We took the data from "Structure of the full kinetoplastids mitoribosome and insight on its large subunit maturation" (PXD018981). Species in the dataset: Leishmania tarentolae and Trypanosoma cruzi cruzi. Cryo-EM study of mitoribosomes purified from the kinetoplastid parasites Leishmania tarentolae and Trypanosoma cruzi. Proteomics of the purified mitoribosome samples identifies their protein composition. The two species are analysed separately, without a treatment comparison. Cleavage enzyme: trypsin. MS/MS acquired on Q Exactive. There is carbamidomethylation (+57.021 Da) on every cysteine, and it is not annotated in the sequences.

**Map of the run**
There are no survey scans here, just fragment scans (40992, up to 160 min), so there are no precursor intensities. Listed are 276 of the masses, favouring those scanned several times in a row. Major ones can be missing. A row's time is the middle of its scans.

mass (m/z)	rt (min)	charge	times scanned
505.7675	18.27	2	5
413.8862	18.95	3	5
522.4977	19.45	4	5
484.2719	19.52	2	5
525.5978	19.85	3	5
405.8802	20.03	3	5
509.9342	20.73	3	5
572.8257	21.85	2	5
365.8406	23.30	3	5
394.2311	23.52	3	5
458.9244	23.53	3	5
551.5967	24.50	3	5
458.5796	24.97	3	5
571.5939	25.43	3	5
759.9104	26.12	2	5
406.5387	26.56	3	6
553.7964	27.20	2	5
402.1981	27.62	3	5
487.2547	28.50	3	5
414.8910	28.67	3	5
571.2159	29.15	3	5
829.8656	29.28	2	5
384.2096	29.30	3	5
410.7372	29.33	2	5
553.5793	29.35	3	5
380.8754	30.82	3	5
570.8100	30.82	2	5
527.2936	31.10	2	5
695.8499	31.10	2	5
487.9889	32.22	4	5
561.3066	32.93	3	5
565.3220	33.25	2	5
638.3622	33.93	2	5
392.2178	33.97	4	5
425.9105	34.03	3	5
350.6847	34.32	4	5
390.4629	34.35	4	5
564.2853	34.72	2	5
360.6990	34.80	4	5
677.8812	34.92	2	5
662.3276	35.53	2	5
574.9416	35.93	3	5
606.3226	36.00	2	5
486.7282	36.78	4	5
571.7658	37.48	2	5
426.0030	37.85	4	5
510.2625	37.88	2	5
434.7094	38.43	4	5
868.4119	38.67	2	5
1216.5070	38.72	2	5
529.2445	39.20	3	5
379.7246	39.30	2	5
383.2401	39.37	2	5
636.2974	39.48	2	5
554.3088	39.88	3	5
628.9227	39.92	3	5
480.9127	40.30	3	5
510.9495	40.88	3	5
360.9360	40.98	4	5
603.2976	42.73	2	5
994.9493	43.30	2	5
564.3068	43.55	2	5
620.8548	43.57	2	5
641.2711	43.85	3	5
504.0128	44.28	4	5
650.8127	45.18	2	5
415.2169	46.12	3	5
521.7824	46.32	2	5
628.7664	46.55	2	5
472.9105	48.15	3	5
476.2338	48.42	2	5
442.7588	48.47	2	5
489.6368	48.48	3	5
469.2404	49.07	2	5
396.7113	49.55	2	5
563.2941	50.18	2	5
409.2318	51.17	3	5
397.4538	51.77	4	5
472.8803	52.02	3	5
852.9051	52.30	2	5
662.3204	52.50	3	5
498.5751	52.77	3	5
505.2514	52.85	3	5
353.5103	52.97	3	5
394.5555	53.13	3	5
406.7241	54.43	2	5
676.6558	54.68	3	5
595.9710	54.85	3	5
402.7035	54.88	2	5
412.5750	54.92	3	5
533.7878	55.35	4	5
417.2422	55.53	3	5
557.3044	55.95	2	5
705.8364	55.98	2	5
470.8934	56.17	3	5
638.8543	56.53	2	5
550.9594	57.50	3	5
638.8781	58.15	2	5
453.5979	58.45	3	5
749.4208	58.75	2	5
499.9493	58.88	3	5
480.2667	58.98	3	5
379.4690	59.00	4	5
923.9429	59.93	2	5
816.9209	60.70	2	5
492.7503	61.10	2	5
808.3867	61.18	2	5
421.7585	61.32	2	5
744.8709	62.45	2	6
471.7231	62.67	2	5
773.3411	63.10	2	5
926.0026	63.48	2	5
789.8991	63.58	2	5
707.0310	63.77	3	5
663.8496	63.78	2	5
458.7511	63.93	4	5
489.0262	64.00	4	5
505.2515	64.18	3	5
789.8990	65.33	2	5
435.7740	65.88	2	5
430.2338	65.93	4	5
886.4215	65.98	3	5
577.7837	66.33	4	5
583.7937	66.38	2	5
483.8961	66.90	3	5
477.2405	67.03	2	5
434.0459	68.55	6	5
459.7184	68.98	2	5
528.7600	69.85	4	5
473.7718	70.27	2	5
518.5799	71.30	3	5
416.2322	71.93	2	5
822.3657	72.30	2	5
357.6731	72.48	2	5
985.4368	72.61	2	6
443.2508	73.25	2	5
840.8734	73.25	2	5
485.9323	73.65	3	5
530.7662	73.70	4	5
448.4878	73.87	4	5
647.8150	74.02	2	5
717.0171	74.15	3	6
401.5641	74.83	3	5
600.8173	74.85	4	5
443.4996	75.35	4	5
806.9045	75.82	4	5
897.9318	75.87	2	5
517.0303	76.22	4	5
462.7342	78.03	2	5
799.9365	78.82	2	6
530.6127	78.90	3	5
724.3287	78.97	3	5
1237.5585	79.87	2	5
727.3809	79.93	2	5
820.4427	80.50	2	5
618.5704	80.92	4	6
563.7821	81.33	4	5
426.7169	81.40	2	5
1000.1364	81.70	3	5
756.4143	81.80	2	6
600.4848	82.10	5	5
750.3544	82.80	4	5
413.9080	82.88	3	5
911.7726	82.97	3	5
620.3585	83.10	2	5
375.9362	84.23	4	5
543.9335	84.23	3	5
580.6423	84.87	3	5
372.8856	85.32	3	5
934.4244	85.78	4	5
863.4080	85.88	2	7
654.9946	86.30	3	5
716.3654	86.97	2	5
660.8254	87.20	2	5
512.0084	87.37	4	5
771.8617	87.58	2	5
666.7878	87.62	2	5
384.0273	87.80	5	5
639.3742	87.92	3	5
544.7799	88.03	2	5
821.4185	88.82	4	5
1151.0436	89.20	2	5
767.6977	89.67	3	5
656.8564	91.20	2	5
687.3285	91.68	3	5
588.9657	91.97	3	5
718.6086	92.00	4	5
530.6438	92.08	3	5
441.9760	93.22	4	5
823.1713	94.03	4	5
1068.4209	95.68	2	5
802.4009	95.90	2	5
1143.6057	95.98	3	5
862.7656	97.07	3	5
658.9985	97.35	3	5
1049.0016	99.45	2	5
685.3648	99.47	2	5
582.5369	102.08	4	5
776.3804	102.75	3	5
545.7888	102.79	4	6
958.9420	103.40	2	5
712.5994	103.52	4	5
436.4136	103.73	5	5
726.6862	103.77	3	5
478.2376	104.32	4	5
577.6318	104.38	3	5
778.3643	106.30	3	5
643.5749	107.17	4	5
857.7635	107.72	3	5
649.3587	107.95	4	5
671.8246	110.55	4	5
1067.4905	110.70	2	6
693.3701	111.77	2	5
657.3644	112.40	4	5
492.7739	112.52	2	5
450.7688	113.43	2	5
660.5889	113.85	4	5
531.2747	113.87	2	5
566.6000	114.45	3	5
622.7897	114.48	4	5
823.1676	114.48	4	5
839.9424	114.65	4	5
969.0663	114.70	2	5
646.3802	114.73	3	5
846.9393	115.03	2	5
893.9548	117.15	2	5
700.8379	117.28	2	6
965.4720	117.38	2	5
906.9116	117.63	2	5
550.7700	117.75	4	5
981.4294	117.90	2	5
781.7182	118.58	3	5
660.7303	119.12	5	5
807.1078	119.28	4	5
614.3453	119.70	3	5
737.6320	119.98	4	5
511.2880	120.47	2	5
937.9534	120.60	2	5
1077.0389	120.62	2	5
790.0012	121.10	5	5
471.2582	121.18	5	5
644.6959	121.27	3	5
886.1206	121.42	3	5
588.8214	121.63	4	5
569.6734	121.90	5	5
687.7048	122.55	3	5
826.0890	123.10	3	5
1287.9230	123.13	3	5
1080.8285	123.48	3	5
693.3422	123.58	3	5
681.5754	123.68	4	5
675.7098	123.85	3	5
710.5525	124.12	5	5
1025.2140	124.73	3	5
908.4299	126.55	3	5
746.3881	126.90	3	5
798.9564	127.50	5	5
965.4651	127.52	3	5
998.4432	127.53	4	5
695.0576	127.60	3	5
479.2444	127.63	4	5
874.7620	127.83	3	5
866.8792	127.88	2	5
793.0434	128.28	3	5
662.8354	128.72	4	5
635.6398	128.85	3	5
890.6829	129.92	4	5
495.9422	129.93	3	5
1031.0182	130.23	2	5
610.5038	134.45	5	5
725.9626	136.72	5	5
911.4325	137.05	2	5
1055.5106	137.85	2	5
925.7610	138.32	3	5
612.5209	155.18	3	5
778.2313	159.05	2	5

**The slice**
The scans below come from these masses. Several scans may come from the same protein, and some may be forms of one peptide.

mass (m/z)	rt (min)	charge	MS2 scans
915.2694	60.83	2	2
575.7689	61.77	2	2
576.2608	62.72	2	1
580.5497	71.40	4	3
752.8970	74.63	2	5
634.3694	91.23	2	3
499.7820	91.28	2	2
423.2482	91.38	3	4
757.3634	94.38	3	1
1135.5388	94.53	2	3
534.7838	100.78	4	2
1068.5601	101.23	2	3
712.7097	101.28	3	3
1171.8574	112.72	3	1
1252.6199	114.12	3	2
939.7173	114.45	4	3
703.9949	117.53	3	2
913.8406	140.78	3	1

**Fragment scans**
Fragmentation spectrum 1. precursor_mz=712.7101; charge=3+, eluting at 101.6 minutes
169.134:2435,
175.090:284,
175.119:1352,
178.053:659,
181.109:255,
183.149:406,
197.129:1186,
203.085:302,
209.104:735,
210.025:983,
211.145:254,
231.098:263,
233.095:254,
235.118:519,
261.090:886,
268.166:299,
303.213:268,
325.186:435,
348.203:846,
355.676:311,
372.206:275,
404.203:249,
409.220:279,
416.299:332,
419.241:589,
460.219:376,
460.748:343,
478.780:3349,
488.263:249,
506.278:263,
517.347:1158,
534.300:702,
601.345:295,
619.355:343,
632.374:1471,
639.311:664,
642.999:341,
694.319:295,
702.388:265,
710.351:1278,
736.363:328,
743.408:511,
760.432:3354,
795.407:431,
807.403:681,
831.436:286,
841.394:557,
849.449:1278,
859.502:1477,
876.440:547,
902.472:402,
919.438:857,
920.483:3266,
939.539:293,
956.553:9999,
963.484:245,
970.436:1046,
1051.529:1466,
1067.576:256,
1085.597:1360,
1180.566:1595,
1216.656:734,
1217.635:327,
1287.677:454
Marked peaks:
  175.119 y1
  303.213 y2
  416.299 y3
  517.347 y4
  632.374 y5
  760.432 y6
  859.502 y7
  956.553 y8
  478.780 y8²⁺
  1085.597 y9
  1287.677 y11
  963.484 y17²⁺
  211.145 b2
  348.203 b3
  419.241 b4
  506.278 b5
  619.355 b6
  849.449 b8
  920.483 b9
  460.748 b9²⁺
  1051.529 b10
  1180.566 b11
  639.311 b12²⁺
  743.408 y6-NH3
  372.206 y6-NH3²⁺
  1067.576 y9-H2O
  534.300 y9-H2O²⁺
  488.263 b5-H2O
  601.345 b6-H2O
  702.388 b7-H2O
  831.436 b8-H2O
  902.472 b9-H2O
  183.149 a2
  169.134 int. PV-CO
  175.090 int. AM-CO
  181.109 int. HA-CO
  197.129 int. PV
  203.085 int. AM
  209.104 int. HA
  231.098 int. TE
  233.095 int. ME-CO
  235.118 int. PH
  261.090 int. ME
  325.186 int. PVQ
  409.220 int. HASL
Peptide matches:
1. LPHASLTEAMEPVQDTLKR	almost certain
Protein: Uncharacterized protein (LtaPh_3522600, A0A640KTP1)

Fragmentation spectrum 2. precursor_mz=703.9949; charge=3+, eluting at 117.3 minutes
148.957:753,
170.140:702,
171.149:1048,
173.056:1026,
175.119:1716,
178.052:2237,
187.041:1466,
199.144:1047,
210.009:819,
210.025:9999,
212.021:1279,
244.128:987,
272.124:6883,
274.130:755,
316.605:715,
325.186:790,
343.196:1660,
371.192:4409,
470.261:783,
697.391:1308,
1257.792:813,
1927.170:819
Marked peaks: none
Peptide matches: none found

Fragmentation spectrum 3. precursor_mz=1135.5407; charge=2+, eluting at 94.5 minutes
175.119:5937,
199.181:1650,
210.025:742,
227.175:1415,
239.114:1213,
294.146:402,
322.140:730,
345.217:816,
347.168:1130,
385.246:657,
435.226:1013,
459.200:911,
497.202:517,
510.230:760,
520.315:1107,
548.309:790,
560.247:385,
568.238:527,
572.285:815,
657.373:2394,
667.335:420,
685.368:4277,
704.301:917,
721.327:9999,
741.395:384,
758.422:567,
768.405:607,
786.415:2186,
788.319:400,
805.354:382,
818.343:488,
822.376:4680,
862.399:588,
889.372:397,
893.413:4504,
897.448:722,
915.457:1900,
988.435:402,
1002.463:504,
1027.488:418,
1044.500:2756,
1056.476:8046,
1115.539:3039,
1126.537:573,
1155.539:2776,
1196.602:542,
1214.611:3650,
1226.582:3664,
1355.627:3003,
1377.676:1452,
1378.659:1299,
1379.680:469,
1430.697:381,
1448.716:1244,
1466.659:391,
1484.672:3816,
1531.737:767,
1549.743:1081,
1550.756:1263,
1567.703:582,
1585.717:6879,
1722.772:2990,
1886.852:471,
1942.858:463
Marked peaks:
  175.119 y1
  347.168 y3
  510.230 y4
  721.327 y6
  822.376 y7
  893.413 y8
  1056.476 y9
  1155.539 y10
  1226.582 y11
  1355.627 y12
  1484.672 y13
  1585.717 y14
  1722.772 y15
  1942.858 y17
  227.175 b2
  385.246 b4
  548.309 b5
  685.368 b6
  786.415 b7
  915.457 b8
  1044.500 b9
  1115.539 b10
  1214.611 b11
  1377.676 b12
  1448.716 b13
  1549.743 b14
  704.301 y6-NH3
  805.354 y7-NH3
  1466.659 y13-H2O
  1567.703 y14-H2O
  768.405 b7-H2O
  897.448 b8-H2O
  1196.602 b11-H2O
  1430.697 b13-H2O
  1531.737 b14-H2O
  199.181 a2
  520.315 a5
  657.373 a6
  758.422 a7
  1126.537 p-H2O²⁺
  239.114 int. HT
  322.140 int. TGY
  435.226 int. LTGY
  459.200 int. TGYH
  497.202 int. HTEE
  1550.756 b14+i
Peptide matches:
1. LLTGYHTEEAVYATPNYGDR	almost certain
Protein: Uncharacterized protein (LtaPh_3522600, A0A640KTP1)

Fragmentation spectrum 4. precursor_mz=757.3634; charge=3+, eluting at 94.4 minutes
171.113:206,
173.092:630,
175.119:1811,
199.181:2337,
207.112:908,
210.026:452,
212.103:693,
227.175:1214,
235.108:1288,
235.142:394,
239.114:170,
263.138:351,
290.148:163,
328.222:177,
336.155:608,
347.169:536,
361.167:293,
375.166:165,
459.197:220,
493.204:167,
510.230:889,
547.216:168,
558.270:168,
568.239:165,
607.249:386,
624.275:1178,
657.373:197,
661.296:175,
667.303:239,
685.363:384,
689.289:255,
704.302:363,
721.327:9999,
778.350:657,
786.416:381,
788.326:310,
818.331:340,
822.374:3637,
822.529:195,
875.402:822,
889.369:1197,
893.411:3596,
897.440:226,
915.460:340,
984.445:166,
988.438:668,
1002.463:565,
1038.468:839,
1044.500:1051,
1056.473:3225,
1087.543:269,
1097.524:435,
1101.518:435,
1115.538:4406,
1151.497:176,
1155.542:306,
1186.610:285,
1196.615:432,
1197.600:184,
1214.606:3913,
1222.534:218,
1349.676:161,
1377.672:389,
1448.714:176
Same neutral mass as scan 3, at another charge and at about the same time. The peaks in common include that scan's y1, y3, y4, y6, y7, y8, y9 and y10.
Marked peaks:
  175.119 y1
  290.148 y2
  347.169 y3
  510.230 y4
  624.275 y5
  721.327 y6
  361.167 y6²⁺
  822.374 y7
  893.411 y8
  1056.473 y9
  1155.542 y10
  227.175 b2
  328.222 b3
  685.363 b6
  786.416 b7
  915.460 b8
  1044.500 b9
  1115.538 b10
  558.270 b10²⁺
  1214.606 b11
  1377.672 b12
  1448.714 b13
  493.204 y4-NH3
  607.249 y5-NH3
  704.302 y6-NH3
  875.402 y8-H2O
  1038.468 y9-H2O
  897.440 b8-H2O
  1097.524 b10-H2O
  199.181 a2
  657.373 a6
  1087.543 a10
  1186.610 a11
  1349.676 a12
  171.113 int. AV
  173.092 int. AT
  207.112 int. YA-CO
  212.103 int. PN
  235.108 int. YA
  235.142 int. VY-CO
  239.114 int. HT
  263.138 int. VY
  336.155 int. YAT
  375.166 int. PNY
  459.197 int. TGYH
  547.216 int. PNYGD
Peptide matches:
1. LLTGYHTEEAVYATPNYGDR	almost certain
Protein: Uncharacterized protein (LtaPh_3522600, A0A640KTP1)

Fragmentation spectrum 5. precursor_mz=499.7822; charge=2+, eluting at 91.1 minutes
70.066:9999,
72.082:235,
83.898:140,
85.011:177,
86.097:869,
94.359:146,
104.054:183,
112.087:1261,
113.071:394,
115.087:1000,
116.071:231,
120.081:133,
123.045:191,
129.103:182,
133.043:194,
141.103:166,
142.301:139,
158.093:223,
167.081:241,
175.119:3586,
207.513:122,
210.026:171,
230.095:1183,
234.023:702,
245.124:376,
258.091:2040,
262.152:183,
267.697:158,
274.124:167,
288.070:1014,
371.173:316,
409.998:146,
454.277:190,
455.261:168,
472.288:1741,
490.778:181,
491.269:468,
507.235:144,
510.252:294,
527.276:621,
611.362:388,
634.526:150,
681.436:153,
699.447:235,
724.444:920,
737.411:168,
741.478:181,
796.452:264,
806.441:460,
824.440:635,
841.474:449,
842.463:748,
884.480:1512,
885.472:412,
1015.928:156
Marked peaks:
  175.119 y1
  262.152 y2
  472.288 y4
  741.478 y6
  258.091 b2
  371.173 b3
  527.276 b4
  737.411 b6
  824.440 b7
  158.093 y1-NH3
  245.124 y2-NH3
  454.277 y4-H2O
  455.261 y4-NH3
  611.362 y5-NH3
  724.444 y6-NH3
  884.480 y7-NH3
  510.252 b4-NH3
  806.441 b7-H2O
  230.095 a2
  796.452 a7
  490.778 p-H2O²⁺
  491.269 p-NH3²⁺
  274.124 int. CL
  70.066 P immonium
  86.097 L/I immonium
  112.087 R-NH3 immonium
  133.043 C(cam) immonium
Peptide matches:
1. PCLRPLSR	almost certain
Protein: Uncharacterized protein (LtaPh_1311000, A0A640KBD2)

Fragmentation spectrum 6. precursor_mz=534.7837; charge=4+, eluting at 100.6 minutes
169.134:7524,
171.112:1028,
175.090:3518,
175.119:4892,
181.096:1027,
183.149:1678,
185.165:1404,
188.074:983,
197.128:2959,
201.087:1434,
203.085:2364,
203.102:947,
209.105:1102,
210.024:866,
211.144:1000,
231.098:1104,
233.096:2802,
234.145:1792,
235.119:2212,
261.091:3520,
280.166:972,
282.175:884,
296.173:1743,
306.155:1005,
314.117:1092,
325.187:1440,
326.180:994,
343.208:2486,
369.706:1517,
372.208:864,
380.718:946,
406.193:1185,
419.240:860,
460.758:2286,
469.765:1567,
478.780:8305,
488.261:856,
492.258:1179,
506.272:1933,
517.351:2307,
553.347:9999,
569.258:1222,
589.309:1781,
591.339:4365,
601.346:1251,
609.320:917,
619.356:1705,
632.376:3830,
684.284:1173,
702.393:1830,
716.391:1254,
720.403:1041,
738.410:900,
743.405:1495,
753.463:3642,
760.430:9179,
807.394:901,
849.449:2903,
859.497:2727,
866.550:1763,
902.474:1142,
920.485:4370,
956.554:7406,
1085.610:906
Same neutral mass as scan 1, at another charge. Shared peaks include scan 1's y1, y4, y5, y6, y7, y8, y8²⁺ and y9.
Marked peaks:
  175.119 y1
  517.351 y4
  632.376 y5
  760.430 y6
  380.718 y6²⁺
  859.497 y7
  956.554 y8
  478.780 y8²⁺
  1085.610 y9
  211.144 b2
  419.240 b4
  506.272 b5
  619.356 b6
  720.403 b7
  849.449 b8
  920.485 b9
  743.405 y6-NH3
  372.208 y6-NH3²⁺
  488.261 b5-H2O
  601.346 b6-H2O
  702.393 b7-H2O
  902.474 b9-H2O
  183.149 a2
  169.134 int. PV-CO
  175.090 int. AM-CO
  197.128 int. PV
  201.087 int. EA
  203.085 int. AM
  203.102 int. TE-CO
  209.105 int. HA
  231.098 int. TE
  233.096 int. ME-CO
  235.119 int. PH
  261.091 int. ME
  306.155 int. PHA
  325.187 int. PVQ
Peptide matches:
1. LPHASLTEAMEPVQDTLKR	almost certain
Protein: Uncharacterized protein (LtaPh_3522600, A0A640KTP1)

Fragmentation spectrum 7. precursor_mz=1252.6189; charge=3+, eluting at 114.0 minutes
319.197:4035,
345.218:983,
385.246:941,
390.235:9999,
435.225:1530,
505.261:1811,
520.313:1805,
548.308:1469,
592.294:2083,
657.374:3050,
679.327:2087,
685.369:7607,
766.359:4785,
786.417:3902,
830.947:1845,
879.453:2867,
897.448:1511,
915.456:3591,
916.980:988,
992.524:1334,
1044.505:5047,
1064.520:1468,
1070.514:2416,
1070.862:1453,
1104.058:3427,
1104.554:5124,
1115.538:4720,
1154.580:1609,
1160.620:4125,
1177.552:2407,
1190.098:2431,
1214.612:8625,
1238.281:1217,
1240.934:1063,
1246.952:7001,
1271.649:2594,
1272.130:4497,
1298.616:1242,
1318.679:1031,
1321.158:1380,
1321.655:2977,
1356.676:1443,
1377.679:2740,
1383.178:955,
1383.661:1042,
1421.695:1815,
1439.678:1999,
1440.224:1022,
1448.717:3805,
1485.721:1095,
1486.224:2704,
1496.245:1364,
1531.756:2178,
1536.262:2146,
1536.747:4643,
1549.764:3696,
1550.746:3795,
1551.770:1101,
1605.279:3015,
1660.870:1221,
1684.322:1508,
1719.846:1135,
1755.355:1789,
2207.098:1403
Relative to scan 4, this peptide measures about 1485.77 Da heavier. Recurring here: that scan's b6, b7, b8, b9, b10, b11, b12 and b13. Shifted by that mass, divided by the ion's charge: scan 4's y1 to 1660.870 (y17 here), y6 to 2207.098 (y22 here), y6²⁺ to 1104.058 (y22²⁺ here).
Marked peaks:
  319.197 y3
  390.235 y4
  505.261 y5
  592.294 y6
  679.327 y7
  766.359 y8
  879.453 y9
  992.524 y10
  1160.620 y12
  1318.679 y14
  1660.870 y17
  830.947 y17²⁺
  916.980 y19²⁺
  2207.098 y22
  1104.058 y22²⁺
  1154.580 y23²⁺
  1190.098 y24²⁺
  1271.649 y25²⁺
  1321.158 y26²⁺
  1356.676 y27²⁺
  1485.721 y29²⁺
  1536.262 y30²⁺
  385.246 b4
  548.308 b5
  685.369 b6
  786.417 b7
  915.456 b8
  1044.505 b9
  1115.538 b10
  1214.612 b11
  1377.679 b12
  1448.717 b13
  1549.764 b14
  1298.616 b24²⁺
  897.448 b8-H2O
  1531.756 b14-H2O
  520.313 a5
  657.374 a6
  1246.952 p-NH3³⁺
  435.225 int. LTGY
  1104.554 y22²⁺+i
  1321.655 y26²⁺+i
  1486.224 y29²⁺+i
Peptide matches:
1. LLTGYHTEEAVYATPNYGDRVSGTPALLSSSDAATK	almost certain
Protein: Uncharacterized protein (LtaPh_3522600, A0A640KTP1)

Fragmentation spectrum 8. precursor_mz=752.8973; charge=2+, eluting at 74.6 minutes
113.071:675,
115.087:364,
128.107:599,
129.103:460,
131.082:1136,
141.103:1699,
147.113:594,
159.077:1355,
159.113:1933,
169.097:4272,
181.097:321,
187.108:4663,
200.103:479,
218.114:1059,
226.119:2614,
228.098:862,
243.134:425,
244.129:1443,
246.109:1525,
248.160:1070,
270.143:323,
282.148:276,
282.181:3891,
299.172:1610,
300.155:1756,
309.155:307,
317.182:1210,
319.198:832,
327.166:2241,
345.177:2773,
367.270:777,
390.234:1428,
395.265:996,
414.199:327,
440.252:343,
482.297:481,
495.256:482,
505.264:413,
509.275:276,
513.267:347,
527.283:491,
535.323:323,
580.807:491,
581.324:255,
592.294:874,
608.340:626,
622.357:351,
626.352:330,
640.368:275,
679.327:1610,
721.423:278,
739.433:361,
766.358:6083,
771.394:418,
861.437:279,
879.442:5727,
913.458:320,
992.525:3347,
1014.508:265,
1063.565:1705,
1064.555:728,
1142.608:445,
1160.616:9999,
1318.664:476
Against scan 7, the neutral mass is about 2251.05 Da lighter. Shared peaks include that scan's y4, y5, y6, y7, y8, y9, y10 and y12.
Marked peaks:
  147.113 y1
  248.160 y2
  319.198 y3
  390.234 y4
  505.264 y5
  592.294 y6
  679.327 y7
  766.358 y8
  879.442 y9
  992.525 y10
  1063.565 y11
  1160.616 y12
  580.807 y12²⁺
  187.108 b2
  244.129 b3
  345.177 b4
  513.267 b6
  626.352 b7
  739.433 b8
  129.103 y1-H2O
  861.437 y9-H2O
  1142.608 y12-H2O
  169.097 b2-H2O
  226.119 b3-H2O
  327.166 b4-H2O
  495.256 b6-H2O
  608.340 b7-H2O
  721.423 b8-H2O
  159.113 a2
  317.182 a4
  131.082 int. GT-CO
  159.077 int. GT
  228.098 int. SGT-H2O
  246.109 int. SGT
  270.143 int. TPA
  282.181 int. PAL
  395.265 int. PALL
  482.297 int. PALLS
Peptide matches:
1. VSGTPALLSSSDAATK	almost certain
Protein: Uncharacterized protein (LtaPh_3522600, A0A640KTP1)

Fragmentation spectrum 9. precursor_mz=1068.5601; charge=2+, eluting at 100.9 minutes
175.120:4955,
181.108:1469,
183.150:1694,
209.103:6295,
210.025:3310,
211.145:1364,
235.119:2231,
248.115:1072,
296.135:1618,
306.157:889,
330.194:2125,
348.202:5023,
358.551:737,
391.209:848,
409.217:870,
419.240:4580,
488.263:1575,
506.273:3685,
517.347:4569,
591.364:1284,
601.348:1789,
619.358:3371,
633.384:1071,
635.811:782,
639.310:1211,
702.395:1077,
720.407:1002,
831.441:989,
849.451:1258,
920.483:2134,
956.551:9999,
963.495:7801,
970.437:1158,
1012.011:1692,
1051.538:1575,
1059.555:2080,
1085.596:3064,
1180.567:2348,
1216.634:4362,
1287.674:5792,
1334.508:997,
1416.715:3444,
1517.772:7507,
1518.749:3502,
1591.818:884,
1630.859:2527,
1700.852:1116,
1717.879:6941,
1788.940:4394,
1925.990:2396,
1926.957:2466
Same neutral mass as scan 6, in a different charge state and at about the same time. The peaks in common include that scan's b6, b7, b8, b9, y1, y4, y8 and y9.
Marked peaks:
  175.120 y1
  517.347 y4
  956.551 y8
  1085.596 y9
  1216.634 y10
  1287.674 y11
  1416.715 y12
  1517.772 y13
  1630.859 y14
  1717.879 y15
  1788.940 y16
  1925.990 y17
  963.495 y17²⁺
  1012.011 y18²⁺
  211.145 b2
  348.202 b3
  419.240 b4
  506.273 b5
  619.358 b6
  720.407 b7
  849.451 b8
  920.483 b9
  1051.538 b10
  1180.567 b11
  639.310 b12²⁺
  1700.852 y15-NH3
  330.194 b3-H2O
  488.263 b5-H2O
  601.348 b6-H2O
  702.395 b7-H2O
  831.441 b8-H2O
  183.150 a2
  591.364 a6
  1059.555 p-H2O²⁺
  181.108 int. HA-CO
  209.103 int. HA
  235.119 int. PH
  296.135 int. HAS
  306.157 int. PHA
  409.217 int. HASL
Peptide matches:
1. LPHASLTEAMEPVQDTLKR	almost certain
Protein: Uncharacterized protein (LtaPh_3522600, A0A640KTP1)

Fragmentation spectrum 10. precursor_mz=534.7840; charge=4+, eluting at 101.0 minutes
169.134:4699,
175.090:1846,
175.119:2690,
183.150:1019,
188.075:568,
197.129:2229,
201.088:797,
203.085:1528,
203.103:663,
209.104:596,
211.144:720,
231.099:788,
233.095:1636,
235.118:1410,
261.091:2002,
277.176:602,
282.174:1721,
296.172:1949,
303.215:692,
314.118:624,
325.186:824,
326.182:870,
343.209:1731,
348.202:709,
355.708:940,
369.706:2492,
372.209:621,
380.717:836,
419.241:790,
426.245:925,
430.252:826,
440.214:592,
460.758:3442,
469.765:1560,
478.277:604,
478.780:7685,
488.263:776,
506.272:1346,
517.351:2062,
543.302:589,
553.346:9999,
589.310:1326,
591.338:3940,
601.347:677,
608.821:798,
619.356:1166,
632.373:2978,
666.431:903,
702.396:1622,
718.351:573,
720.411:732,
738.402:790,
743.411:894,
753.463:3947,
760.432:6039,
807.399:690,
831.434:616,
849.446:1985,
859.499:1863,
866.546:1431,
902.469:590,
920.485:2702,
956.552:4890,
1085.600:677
Same precursor as scan 6 and at about the same time. The peaks in common include scan 6's y4, y5, y6, y6²⁺, y7, y8, y8²⁺ and y9.
Marked peaks:
  175.119 y1
  303.215 y2
  517.351 y4
  632.373 y5
  760.432 y6
  380.717 y6²⁺
  859.499 y7
  430.252 y7²⁺
  956.552 y8
  478.780 y8²⁺
  1085.600 y9
  543.302 y9²⁺
  608.821 y10²⁺
  211.144 b2
  348.202 b3
  419.241 b4
  506.272 b5
  619.356 b6
  720.411 b7
  849.446 b8
  920.485 b9
  743.411 y6-NH3
  372.209 y6-NH3²⁺
  488.263 b5-H2O
  601.347 b6-H2O
  702.396 b7-H2O
  831.434 b8-H2O
  902.469 b9-H2O
  183.150 a2
  478.277 a5
  169.134 int. PV-CO
  175.090 int. AM-CO
  197.129 int. PV
  201.088 int. EA
  203.085 int. AM
  203.103 int. TE-CO
  209.104 int. HA
  231.099 int. TE
  233.095 int. ME-CO
  235.118 int. PH
  261.091 int. ME
  325.186 int. PVQ
  440.214 int. PVQD
Peptide matches:
1. LPHASLTEAMEPVQDTLKR	almost certain
Protein: Uncharacterized protein (LtaPh_3522600, A0A640KTP1)
Probably mixed in: VRPTHFLSLPLPAR (3+, m/z 535.32): y3 343.209, y5 553.346, b5 591.338, y6 666.431, b6 738.402, y7 753.463, y8 866.546

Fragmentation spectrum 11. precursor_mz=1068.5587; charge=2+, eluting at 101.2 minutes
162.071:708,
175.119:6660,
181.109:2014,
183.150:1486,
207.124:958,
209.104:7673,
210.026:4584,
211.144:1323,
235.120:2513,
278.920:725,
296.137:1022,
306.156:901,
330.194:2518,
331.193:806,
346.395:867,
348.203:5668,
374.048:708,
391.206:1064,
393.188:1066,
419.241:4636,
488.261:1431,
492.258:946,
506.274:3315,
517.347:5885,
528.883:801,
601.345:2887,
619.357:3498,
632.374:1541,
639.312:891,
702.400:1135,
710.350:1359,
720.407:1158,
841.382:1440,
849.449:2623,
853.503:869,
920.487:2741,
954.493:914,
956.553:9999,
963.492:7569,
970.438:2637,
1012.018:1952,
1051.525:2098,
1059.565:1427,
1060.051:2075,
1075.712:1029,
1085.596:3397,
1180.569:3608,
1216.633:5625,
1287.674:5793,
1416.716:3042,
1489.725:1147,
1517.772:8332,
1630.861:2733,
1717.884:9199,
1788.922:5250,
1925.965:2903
Same precursor as scan 9 and at about the same time. Shared peaks include that scan's y12, y13, y14, y15, y16, y17, y17²⁺ and y18²⁺.
Marked peaks:
  175.119 y1
  517.347 y4
  632.374 y5
  956.553 y8
  1085.596 y9
  1216.633 y10
  1287.674 y11
  1416.716 y12
  1517.772 y13
  1630.861 y14
  1717.884 y15
  1788.922 y16
  1925.965 y17
  963.492 y17²⁺
  1012.018 y18²⁺
  211.144 b2
  348.203 b3
  419.241 b4
  506.274 b5
  619.357 b6
  720.407 b7
  849.449 b8
  920.487 b9
  1051.525 b10
  1180.569 b11
  639.312 b12²⁺
  954.493 y17-H2O²⁺
  330.194 b3-H2O
  488.261 b5-H2O
  601.345 b6-H2O
  702.400 b7-H2O
  183.150 a2
  1059.565 p-H2O²⁺
  1060.051 p-NH3²⁺
  181.109 int. HA-CO
  207.124 int. PH-CO
  209.104 int. HA
  235.120 int. PH
  296.137 int. HAS
  306.156 int. PHA
  393.188 int. PHAS
Peptide matches:
1. LPHASLTEAMEPVQDTLKR	almost certain
Protein: Uncharacterized protein (LtaPh_3522600, A0A640KTP1)

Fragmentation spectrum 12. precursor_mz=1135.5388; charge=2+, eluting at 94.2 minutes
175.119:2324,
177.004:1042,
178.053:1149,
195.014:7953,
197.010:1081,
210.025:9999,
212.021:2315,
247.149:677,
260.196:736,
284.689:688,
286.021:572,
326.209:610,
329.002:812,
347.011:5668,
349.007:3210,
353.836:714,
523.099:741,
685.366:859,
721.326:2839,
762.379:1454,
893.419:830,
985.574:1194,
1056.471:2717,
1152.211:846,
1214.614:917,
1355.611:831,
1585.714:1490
Same precursor as scan 3 and at about the same time. Shared peaks include that scan's b6, b11, y1, y6, y8, y9, y12 and y14.
Marked peaks:
  175.119 y1
  721.326 y6
  893.419 y8
  1056.471 y9
  1355.611 y12
  1585.714 y14
  685.366 b6
  1214.614 b11
Peptide matches:
1. LLTGYHTEEAVYATPNYGDR	highly likely
Protein: Uncharacterized protein (LtaPh_3522600, A0A640KTP1)

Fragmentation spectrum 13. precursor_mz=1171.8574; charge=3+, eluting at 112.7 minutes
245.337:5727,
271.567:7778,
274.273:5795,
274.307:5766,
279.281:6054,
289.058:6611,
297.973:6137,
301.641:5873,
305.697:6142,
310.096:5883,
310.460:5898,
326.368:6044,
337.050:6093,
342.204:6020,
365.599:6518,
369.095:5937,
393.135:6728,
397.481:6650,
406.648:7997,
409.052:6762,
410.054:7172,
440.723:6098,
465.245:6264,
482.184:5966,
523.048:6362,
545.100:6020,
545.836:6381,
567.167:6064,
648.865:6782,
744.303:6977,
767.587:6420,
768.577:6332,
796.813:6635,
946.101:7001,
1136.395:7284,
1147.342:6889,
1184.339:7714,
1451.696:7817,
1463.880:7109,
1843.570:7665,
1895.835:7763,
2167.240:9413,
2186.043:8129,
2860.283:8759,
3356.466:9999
Marked peaks: none
Peptide matches: none found

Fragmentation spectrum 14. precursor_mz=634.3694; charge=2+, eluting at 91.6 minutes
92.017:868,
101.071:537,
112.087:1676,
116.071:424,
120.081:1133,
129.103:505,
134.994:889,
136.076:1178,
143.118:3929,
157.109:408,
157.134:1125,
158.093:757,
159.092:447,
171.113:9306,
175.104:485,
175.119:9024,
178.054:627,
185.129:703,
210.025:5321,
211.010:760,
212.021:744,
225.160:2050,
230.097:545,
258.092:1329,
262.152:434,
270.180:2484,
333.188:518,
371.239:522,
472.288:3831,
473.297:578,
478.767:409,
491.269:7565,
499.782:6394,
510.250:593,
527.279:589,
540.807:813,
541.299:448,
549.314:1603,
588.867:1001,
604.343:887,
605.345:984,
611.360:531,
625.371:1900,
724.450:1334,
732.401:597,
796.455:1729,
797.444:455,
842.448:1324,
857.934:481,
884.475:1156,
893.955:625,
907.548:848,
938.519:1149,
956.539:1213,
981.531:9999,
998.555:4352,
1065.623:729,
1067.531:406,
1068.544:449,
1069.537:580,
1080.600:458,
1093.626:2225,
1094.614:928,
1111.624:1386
Relative to scan 5, this peptide measures about 269.17 Da heavier. Shared peaks include scan 5's y1, y2 and y4. Moved by the same mass: scan 5's b4 to 796.455 (b7 here), b7 to 1093.626 (b10 here).
Marked peaks:
  175.119 y1
  262.152 y2
  472.288 y4
  371.239 y6²⁺
  998.555 y8
  499.782 y8²⁺
  549.314 y9²⁺
  171.113 b2
  270.180 b3
  796.455 b7
  1093.626 b10
  157.109 y1-H2O
  158.093 y1-NH3
  611.360 y5-NH3
  724.450 y6-NH3
  884.475 y7-NH3
  981.531 y8-NH3
  491.269 y8-NH3²⁺
  1080.600 y9-NH3
  540.807 y9-NH3²⁺
  143.118 a2
  1065.623 a10
  625.371 p-H2O²⁺
  230.097 int. PC-CO
  258.092 int. PC
  527.279 int. PCLR
  112.087 R-NH3 immonium
Peptide matches:
1. GLVPCLRPLSR	almost certain
Protein: Uncharacterized protein (LtaPh_1311000, A0A640KBD2)

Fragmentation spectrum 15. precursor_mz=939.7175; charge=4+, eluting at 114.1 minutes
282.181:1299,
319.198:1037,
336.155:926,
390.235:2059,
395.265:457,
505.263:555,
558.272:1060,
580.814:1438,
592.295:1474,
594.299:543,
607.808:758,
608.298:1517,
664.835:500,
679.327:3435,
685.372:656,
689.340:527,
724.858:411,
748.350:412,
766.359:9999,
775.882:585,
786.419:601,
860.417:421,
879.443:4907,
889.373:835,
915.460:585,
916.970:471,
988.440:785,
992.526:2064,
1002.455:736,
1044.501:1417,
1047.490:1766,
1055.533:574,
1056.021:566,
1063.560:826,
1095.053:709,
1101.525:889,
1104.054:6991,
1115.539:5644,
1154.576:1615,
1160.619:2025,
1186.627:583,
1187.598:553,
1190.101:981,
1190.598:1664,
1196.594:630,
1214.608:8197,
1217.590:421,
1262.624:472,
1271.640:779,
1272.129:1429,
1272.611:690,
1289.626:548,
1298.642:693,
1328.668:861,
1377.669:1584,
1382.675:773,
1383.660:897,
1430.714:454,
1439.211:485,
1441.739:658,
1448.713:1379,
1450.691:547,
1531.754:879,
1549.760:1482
The same neutral mass as scan 7, in a different charge state and at about the same time. The peaks in common include that scan's y8, y9, y10, y12, y19²⁺, y22²⁺, y23²⁺ and y24²⁺.
Marked peaks:
  319.198 y3
  390.235 y4
  505.263 y5
  592.295 y6
  679.327 y7
  766.359 y8
  879.443 y9
  992.526 y10
  1063.560 y11
  1160.619 y12
  580.814 y12²⁺
  916.970 y19²⁺
  1055.533 y21²⁺
  1104.054 y22²⁺
  1154.576 y23²⁺
  1190.101 y24²⁺
  685.372 b6
  786.419 b7
  915.460 b8
  1044.501 b9
  1115.539 b10
  558.272 b10²⁺
  1214.608 b11
  607.808 b11²⁺
  1377.669 b12
  689.340 b12²⁺
  1448.713 b13
  724.858 b13²⁺
  1549.760 b14
  1382.675 b26²⁺
  1439.211 b27²⁺
  748.350 y8-H2O
  1095.053 y22-H2O²⁺
  1262.624 y25-H2O²⁺
  1196.594 b11-H2O
  1531.754 b14-H2O
  1289.626 b24-H2O²⁺
  282.181 int. PAL
  336.155 int. YAT
  395.265 int. PALL
  1190.598 y24²⁺+i
Peptide matches:
1. LLTGYHTEEAVYATPNYGDRVSGTPALLSSSDAATK	almost certain
Protein: Uncharacterized protein (LtaPh_3522600, A0A640KTP1)

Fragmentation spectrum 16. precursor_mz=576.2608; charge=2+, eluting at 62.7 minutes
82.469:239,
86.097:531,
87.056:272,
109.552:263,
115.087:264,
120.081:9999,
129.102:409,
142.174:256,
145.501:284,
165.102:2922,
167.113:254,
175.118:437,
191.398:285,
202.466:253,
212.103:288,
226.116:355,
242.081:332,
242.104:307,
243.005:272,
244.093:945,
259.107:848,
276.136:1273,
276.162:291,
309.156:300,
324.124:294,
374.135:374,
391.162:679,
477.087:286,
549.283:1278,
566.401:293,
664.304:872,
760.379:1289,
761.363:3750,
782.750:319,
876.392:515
Marked peaks:
  175.118 y1
  276.162 y2
  549.283 y4
  664.304 y5
  761.363 y6
  876.392 y7
  276.136 b2
  391.162 b3
  259.107 b2-NH3
  374.135 b3-NH3
  244.093 int. QD
  86.097 L/I immonium
  120.081 F immonium
Peptide matches:
1. FQDPN(deam)CLTR	almost certain
Protein: Uncharacterized protein (LtaPh_1311000, A0A640KBD2)

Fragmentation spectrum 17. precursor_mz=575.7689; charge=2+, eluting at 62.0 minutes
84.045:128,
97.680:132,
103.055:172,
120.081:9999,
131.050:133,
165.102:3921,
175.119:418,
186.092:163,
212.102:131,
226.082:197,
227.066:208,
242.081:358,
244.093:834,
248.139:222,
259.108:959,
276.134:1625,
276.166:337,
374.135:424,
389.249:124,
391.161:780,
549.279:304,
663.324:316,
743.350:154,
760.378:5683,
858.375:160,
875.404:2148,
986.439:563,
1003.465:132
Relative to scan 16, this peptide measures about 0.98 Da lighter. The peaks in common include scan 16's b2, b3, y1, y2 and y4. Moved by the same mass: that scan's y5 to 663.324, y6 to 760.378, y7 to 875.404.
Marked peaks:
  175.119 y1
  276.166 y2
  389.249 y3
  549.279 y4
  663.324 y5
  760.378 y6
  875.404 y7
  1003.465 y8
  276.134 b2
  391.161 b3
  743.350 y6-NH3
  858.375 y7-NH3
  986.439 y8-NH3
  259.108 b2-NH3
  374.135 b3-NH3
  248.139 a2
  212.102 int. PN
  244.093 int. QD
  84.045 Q-NH3 immonium
  120.081 F immonium
Peptide matches:
1. FQDPNCLTR	almost certain
Protein: Uncharacterized protein (LtaPh_1311000, A0A640KBD2)

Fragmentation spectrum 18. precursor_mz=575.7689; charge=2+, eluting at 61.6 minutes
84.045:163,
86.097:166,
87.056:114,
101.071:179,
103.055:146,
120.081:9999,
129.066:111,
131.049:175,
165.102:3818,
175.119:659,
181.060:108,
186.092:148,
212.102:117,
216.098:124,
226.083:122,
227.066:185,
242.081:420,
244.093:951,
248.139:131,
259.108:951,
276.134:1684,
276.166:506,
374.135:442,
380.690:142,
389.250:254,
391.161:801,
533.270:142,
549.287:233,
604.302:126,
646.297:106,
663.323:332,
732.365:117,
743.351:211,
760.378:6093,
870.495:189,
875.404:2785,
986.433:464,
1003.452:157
The same precursor as scan 17 and at about the same time. Recurring here: scan 17's y1, y2, y3, y4, y5, y6, y7 and y8.
Marked peaks:
  175.119 y1
  276.166 y2
  389.250 y3
  549.287 y4
  663.323 y5
  760.378 y6
  380.690 y6²⁺
  875.404 y7
  1003.452 y8
  276.134 b2
  391.161 b3
  646.297 y5-NH3
  743.351 y6-NH3
  986.433 y8-NH3
  259.108 b2-NH3
  374.135 b3-NH3
  248.139 a2
  212.102 int. PN
  216.098 int. QD-CO
  244.093 int. QD
  84.045 Q-NH3 immonium
  86.097 L/I immonium
  87.056 N immonium
  101.071 Q immonium
  120.081 F immonium
Peptide matches:
1. FQDPNCLTR	almost certain
Protein: Uncharacterized protein (LtaPh_1311000, A0A640KBD2)
Probably mixed in: LQAHIHAVPGTATNASGAATAGER (4+, m/z 576.05): y5 533.270, y6 604.302, y8 732.365, b8 870.495

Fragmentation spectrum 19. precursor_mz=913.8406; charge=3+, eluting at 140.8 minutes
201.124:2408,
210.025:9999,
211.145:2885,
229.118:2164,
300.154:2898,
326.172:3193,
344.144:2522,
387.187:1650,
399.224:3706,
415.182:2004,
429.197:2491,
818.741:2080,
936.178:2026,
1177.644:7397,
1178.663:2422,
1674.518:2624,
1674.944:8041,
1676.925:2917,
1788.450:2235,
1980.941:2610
Marked peaks:
  1177.644 y9
  1674.944 y14
  229.118 b2
  344.144 b3
  415.182 b4
  201.124 a2
  387.187 a4
  300.154 int. DAL
  326.172 int. DPL
  399.224 int. DALV
  429.197 int. EDAL
Peptide matches:
1. VEDALVDPLLPTTVVPLHWLDQLR	about even
Protein: Uncharacterized protein (LtaPh_3522600, A0A640KTP1), if the peptide is right

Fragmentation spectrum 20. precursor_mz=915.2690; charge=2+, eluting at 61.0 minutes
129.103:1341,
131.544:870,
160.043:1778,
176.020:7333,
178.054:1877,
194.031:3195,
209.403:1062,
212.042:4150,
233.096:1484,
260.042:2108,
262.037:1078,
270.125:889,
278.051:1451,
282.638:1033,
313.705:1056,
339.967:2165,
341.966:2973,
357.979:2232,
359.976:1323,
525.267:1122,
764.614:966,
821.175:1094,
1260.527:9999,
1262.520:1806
Marked peaks: none
Peptide matches: no reliable match

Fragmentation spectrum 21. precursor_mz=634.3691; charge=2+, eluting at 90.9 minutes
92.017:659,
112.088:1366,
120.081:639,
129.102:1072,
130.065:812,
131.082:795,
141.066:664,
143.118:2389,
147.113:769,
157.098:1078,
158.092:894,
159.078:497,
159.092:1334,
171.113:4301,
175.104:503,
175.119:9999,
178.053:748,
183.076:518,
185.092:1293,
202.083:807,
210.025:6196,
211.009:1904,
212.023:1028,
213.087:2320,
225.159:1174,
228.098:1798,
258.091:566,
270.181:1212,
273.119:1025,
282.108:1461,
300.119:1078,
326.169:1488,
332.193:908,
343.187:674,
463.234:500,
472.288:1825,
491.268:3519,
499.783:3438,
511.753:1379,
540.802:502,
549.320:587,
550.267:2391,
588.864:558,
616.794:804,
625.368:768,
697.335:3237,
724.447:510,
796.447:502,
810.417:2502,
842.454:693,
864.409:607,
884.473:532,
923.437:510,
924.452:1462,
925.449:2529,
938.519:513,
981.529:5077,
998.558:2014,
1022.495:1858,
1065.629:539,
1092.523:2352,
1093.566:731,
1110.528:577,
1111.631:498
Same precursor as scan 14. Recurring here: scan 14's b2, b3, b7, y1, y4, y8, y8²⁺ and y9²⁺.
Marked peaks:
  175.119 y1
  472.288 y4
  998.558 y8
  499.783 y8²⁺
  549.320 y9²⁺
  171.113 b2
  270.181 b3
  796.447 b7
  158.092 y1-NH3
  724.447 y6-NH3
  884.473 y7-NH3
  981.529 y8-NH3
  491.268 y8-NH3²⁺
  540.802 y9-NH3²⁺
  143.118 a2
  625.368 p-H2O²⁺
  112.088 R-NH3 immonium
Peptide matches:
1. GLVPCLRPLSR	highly likely
Protein: Uncharacterized protein (LtaPh_1311000, A0A640KBD2)

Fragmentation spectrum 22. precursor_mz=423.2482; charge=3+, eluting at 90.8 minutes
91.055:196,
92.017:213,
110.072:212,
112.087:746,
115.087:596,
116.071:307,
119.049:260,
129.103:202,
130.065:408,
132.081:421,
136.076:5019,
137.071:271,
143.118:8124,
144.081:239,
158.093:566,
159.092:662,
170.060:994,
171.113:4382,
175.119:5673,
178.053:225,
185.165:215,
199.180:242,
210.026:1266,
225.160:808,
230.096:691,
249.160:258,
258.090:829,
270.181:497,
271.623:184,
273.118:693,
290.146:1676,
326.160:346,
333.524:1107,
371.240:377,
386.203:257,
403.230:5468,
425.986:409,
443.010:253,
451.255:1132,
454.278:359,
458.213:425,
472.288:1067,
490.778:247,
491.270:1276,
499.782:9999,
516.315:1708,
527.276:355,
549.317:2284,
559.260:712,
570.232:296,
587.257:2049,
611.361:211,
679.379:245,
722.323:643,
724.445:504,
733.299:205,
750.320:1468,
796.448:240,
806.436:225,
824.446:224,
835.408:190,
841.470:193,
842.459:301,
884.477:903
Same neutral mass as scan 21, at another charge and at about the same time. Shared peaks include that scan's b2, b3, b7, y1, y4, y8²⁺ and y9²⁺.
Marked peaks:
  175.119 y1
  472.288 y4
  371.240 y6²⁺
  451.255 y7²⁺
  499.782 y8²⁺
  333.524 y8³⁺
  549.317 y9²⁺
  171.113 b2
  270.181 b3
  796.448 b7
  158.093 y1-NH3
  454.278 y4-H2O
  611.361 y5-NH3
  724.445 y6-NH3
  884.477 y7-NH3
  490.778 y8-H2O²⁺
  491.270 y8-NH3²⁺
  143.118 a2
  230.096 int. PC-CO
  258.090 int. PC
  527.276 int. PCLR
  112.087 R-NH3 immonium
Peptide matches:
1. GLVPCLRPLSR	almost certain
Protein: Uncharacterized protein (LtaPh_1311000, A0A640KBD2)
Probably mixed in: WRDEYLLDR (3+, m/z 422.55): y2 290.146, y3 403.230, b3 458.213, y4 516.315, b4 587.257, y5 679.379, b5 750.320

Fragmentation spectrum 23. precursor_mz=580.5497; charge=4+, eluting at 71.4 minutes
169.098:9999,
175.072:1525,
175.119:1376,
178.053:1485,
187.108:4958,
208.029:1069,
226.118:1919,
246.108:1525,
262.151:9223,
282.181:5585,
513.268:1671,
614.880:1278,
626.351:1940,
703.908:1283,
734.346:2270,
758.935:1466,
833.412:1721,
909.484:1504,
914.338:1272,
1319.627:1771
Compared with scan 8, the neutral mass is about 814.39 Da heavier. Shared peaks include that scan's b2, b6 and b7.
Marked peaks:
  175.119 y1
  262.151 y2
  734.346 y6
  833.412 y7
  187.108 b2
  513.268 b6
  626.351 b7
  169.098 b2-H2O
  226.118 b3-H2O
  175.072 int. SS
  246.108 int. SGT
  282.181 int. PAL
Peptide matches:
1. VSGTPALLSSSDAATKVKDNDSR	highly likely
Protein: Uncharacterized protein (LtaPh_3522600, A0A640KTP1)

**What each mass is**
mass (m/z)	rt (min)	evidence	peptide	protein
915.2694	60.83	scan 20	no label	-
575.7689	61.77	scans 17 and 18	FQDPNCLTR	Uncharacterized protein (A0A640KBD2)
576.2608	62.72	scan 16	FQDPN(deam)CLTR	Uncharacterized protein (A0A640KBD2)
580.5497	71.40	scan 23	VSGTPALLSSSDAATKVKDNDSR	Uncharacterized protein (A0A640KTP1)
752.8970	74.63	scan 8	VSGTPALLSSSDAATK	Uncharacterized protein (A0A640KTP1)
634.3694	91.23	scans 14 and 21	GLVPCLRPLSR	Uncharacterized protein (A0A640KBD2)
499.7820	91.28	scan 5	PCLRPLSR	Uncharacterized protein (A0A640KBD2)
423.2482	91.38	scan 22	GLVPCLRPLSR	Uncharacterized protein (A0A640KBD2)
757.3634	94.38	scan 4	LLTGYHTEEAVYATPNYGDR	Uncharacterized protein (A0A640KTP1)
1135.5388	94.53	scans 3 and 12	LLTGYHTEEAVYATPNYGDR	Uncharacterized protein (A0A640KTP1)
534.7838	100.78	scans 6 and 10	LPHASLTEAMEPVQDTLKR	Uncharacterized protein (A0A640KTP1)
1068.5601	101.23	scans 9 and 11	LPHASLTEAMEPVQDTLKR	Uncharacterized protein (A0A640KTP1)
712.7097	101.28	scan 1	LPHASLTEAMEPVQDTLKR	Uncharacterized protein (A0A640KTP1)
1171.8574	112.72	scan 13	no label	-
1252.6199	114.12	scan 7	LLTGYHTEEAVYATPNYGDRVSGTPALLSSSDAATK	Uncharacterized protein (A0A640KTP1)
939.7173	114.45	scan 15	LLTGYHTEEAVYATPNYGDRVSGTPALLSSSDAATK	Uncharacterized protein (A0A640KTP1)
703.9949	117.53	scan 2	no label	-
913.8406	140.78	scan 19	VEDALVDPLLPTTVVPLHWLDQLR (uncertain)	Uncharacterized protein (A0A640KTP1), if the peptide is right

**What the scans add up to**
- Scans 1, 3, 4, 6, 7, 8, 9, 10, 11, 12, 15 and 23: 5 peptides of Uncharacterized protein (LtaPh_3522600, A0A640KTP1). These scans cover residues 63-105 and 174-192 of its 291 residues. Scan 19 may belong here too.
- Scans 5, 14, 16, 17, 18, 21 and 22: 3 peptides of Uncharacterized protein (LtaPh_1311000, A0A640KBD2). These scans cover residues 361-380 of its 384 residues.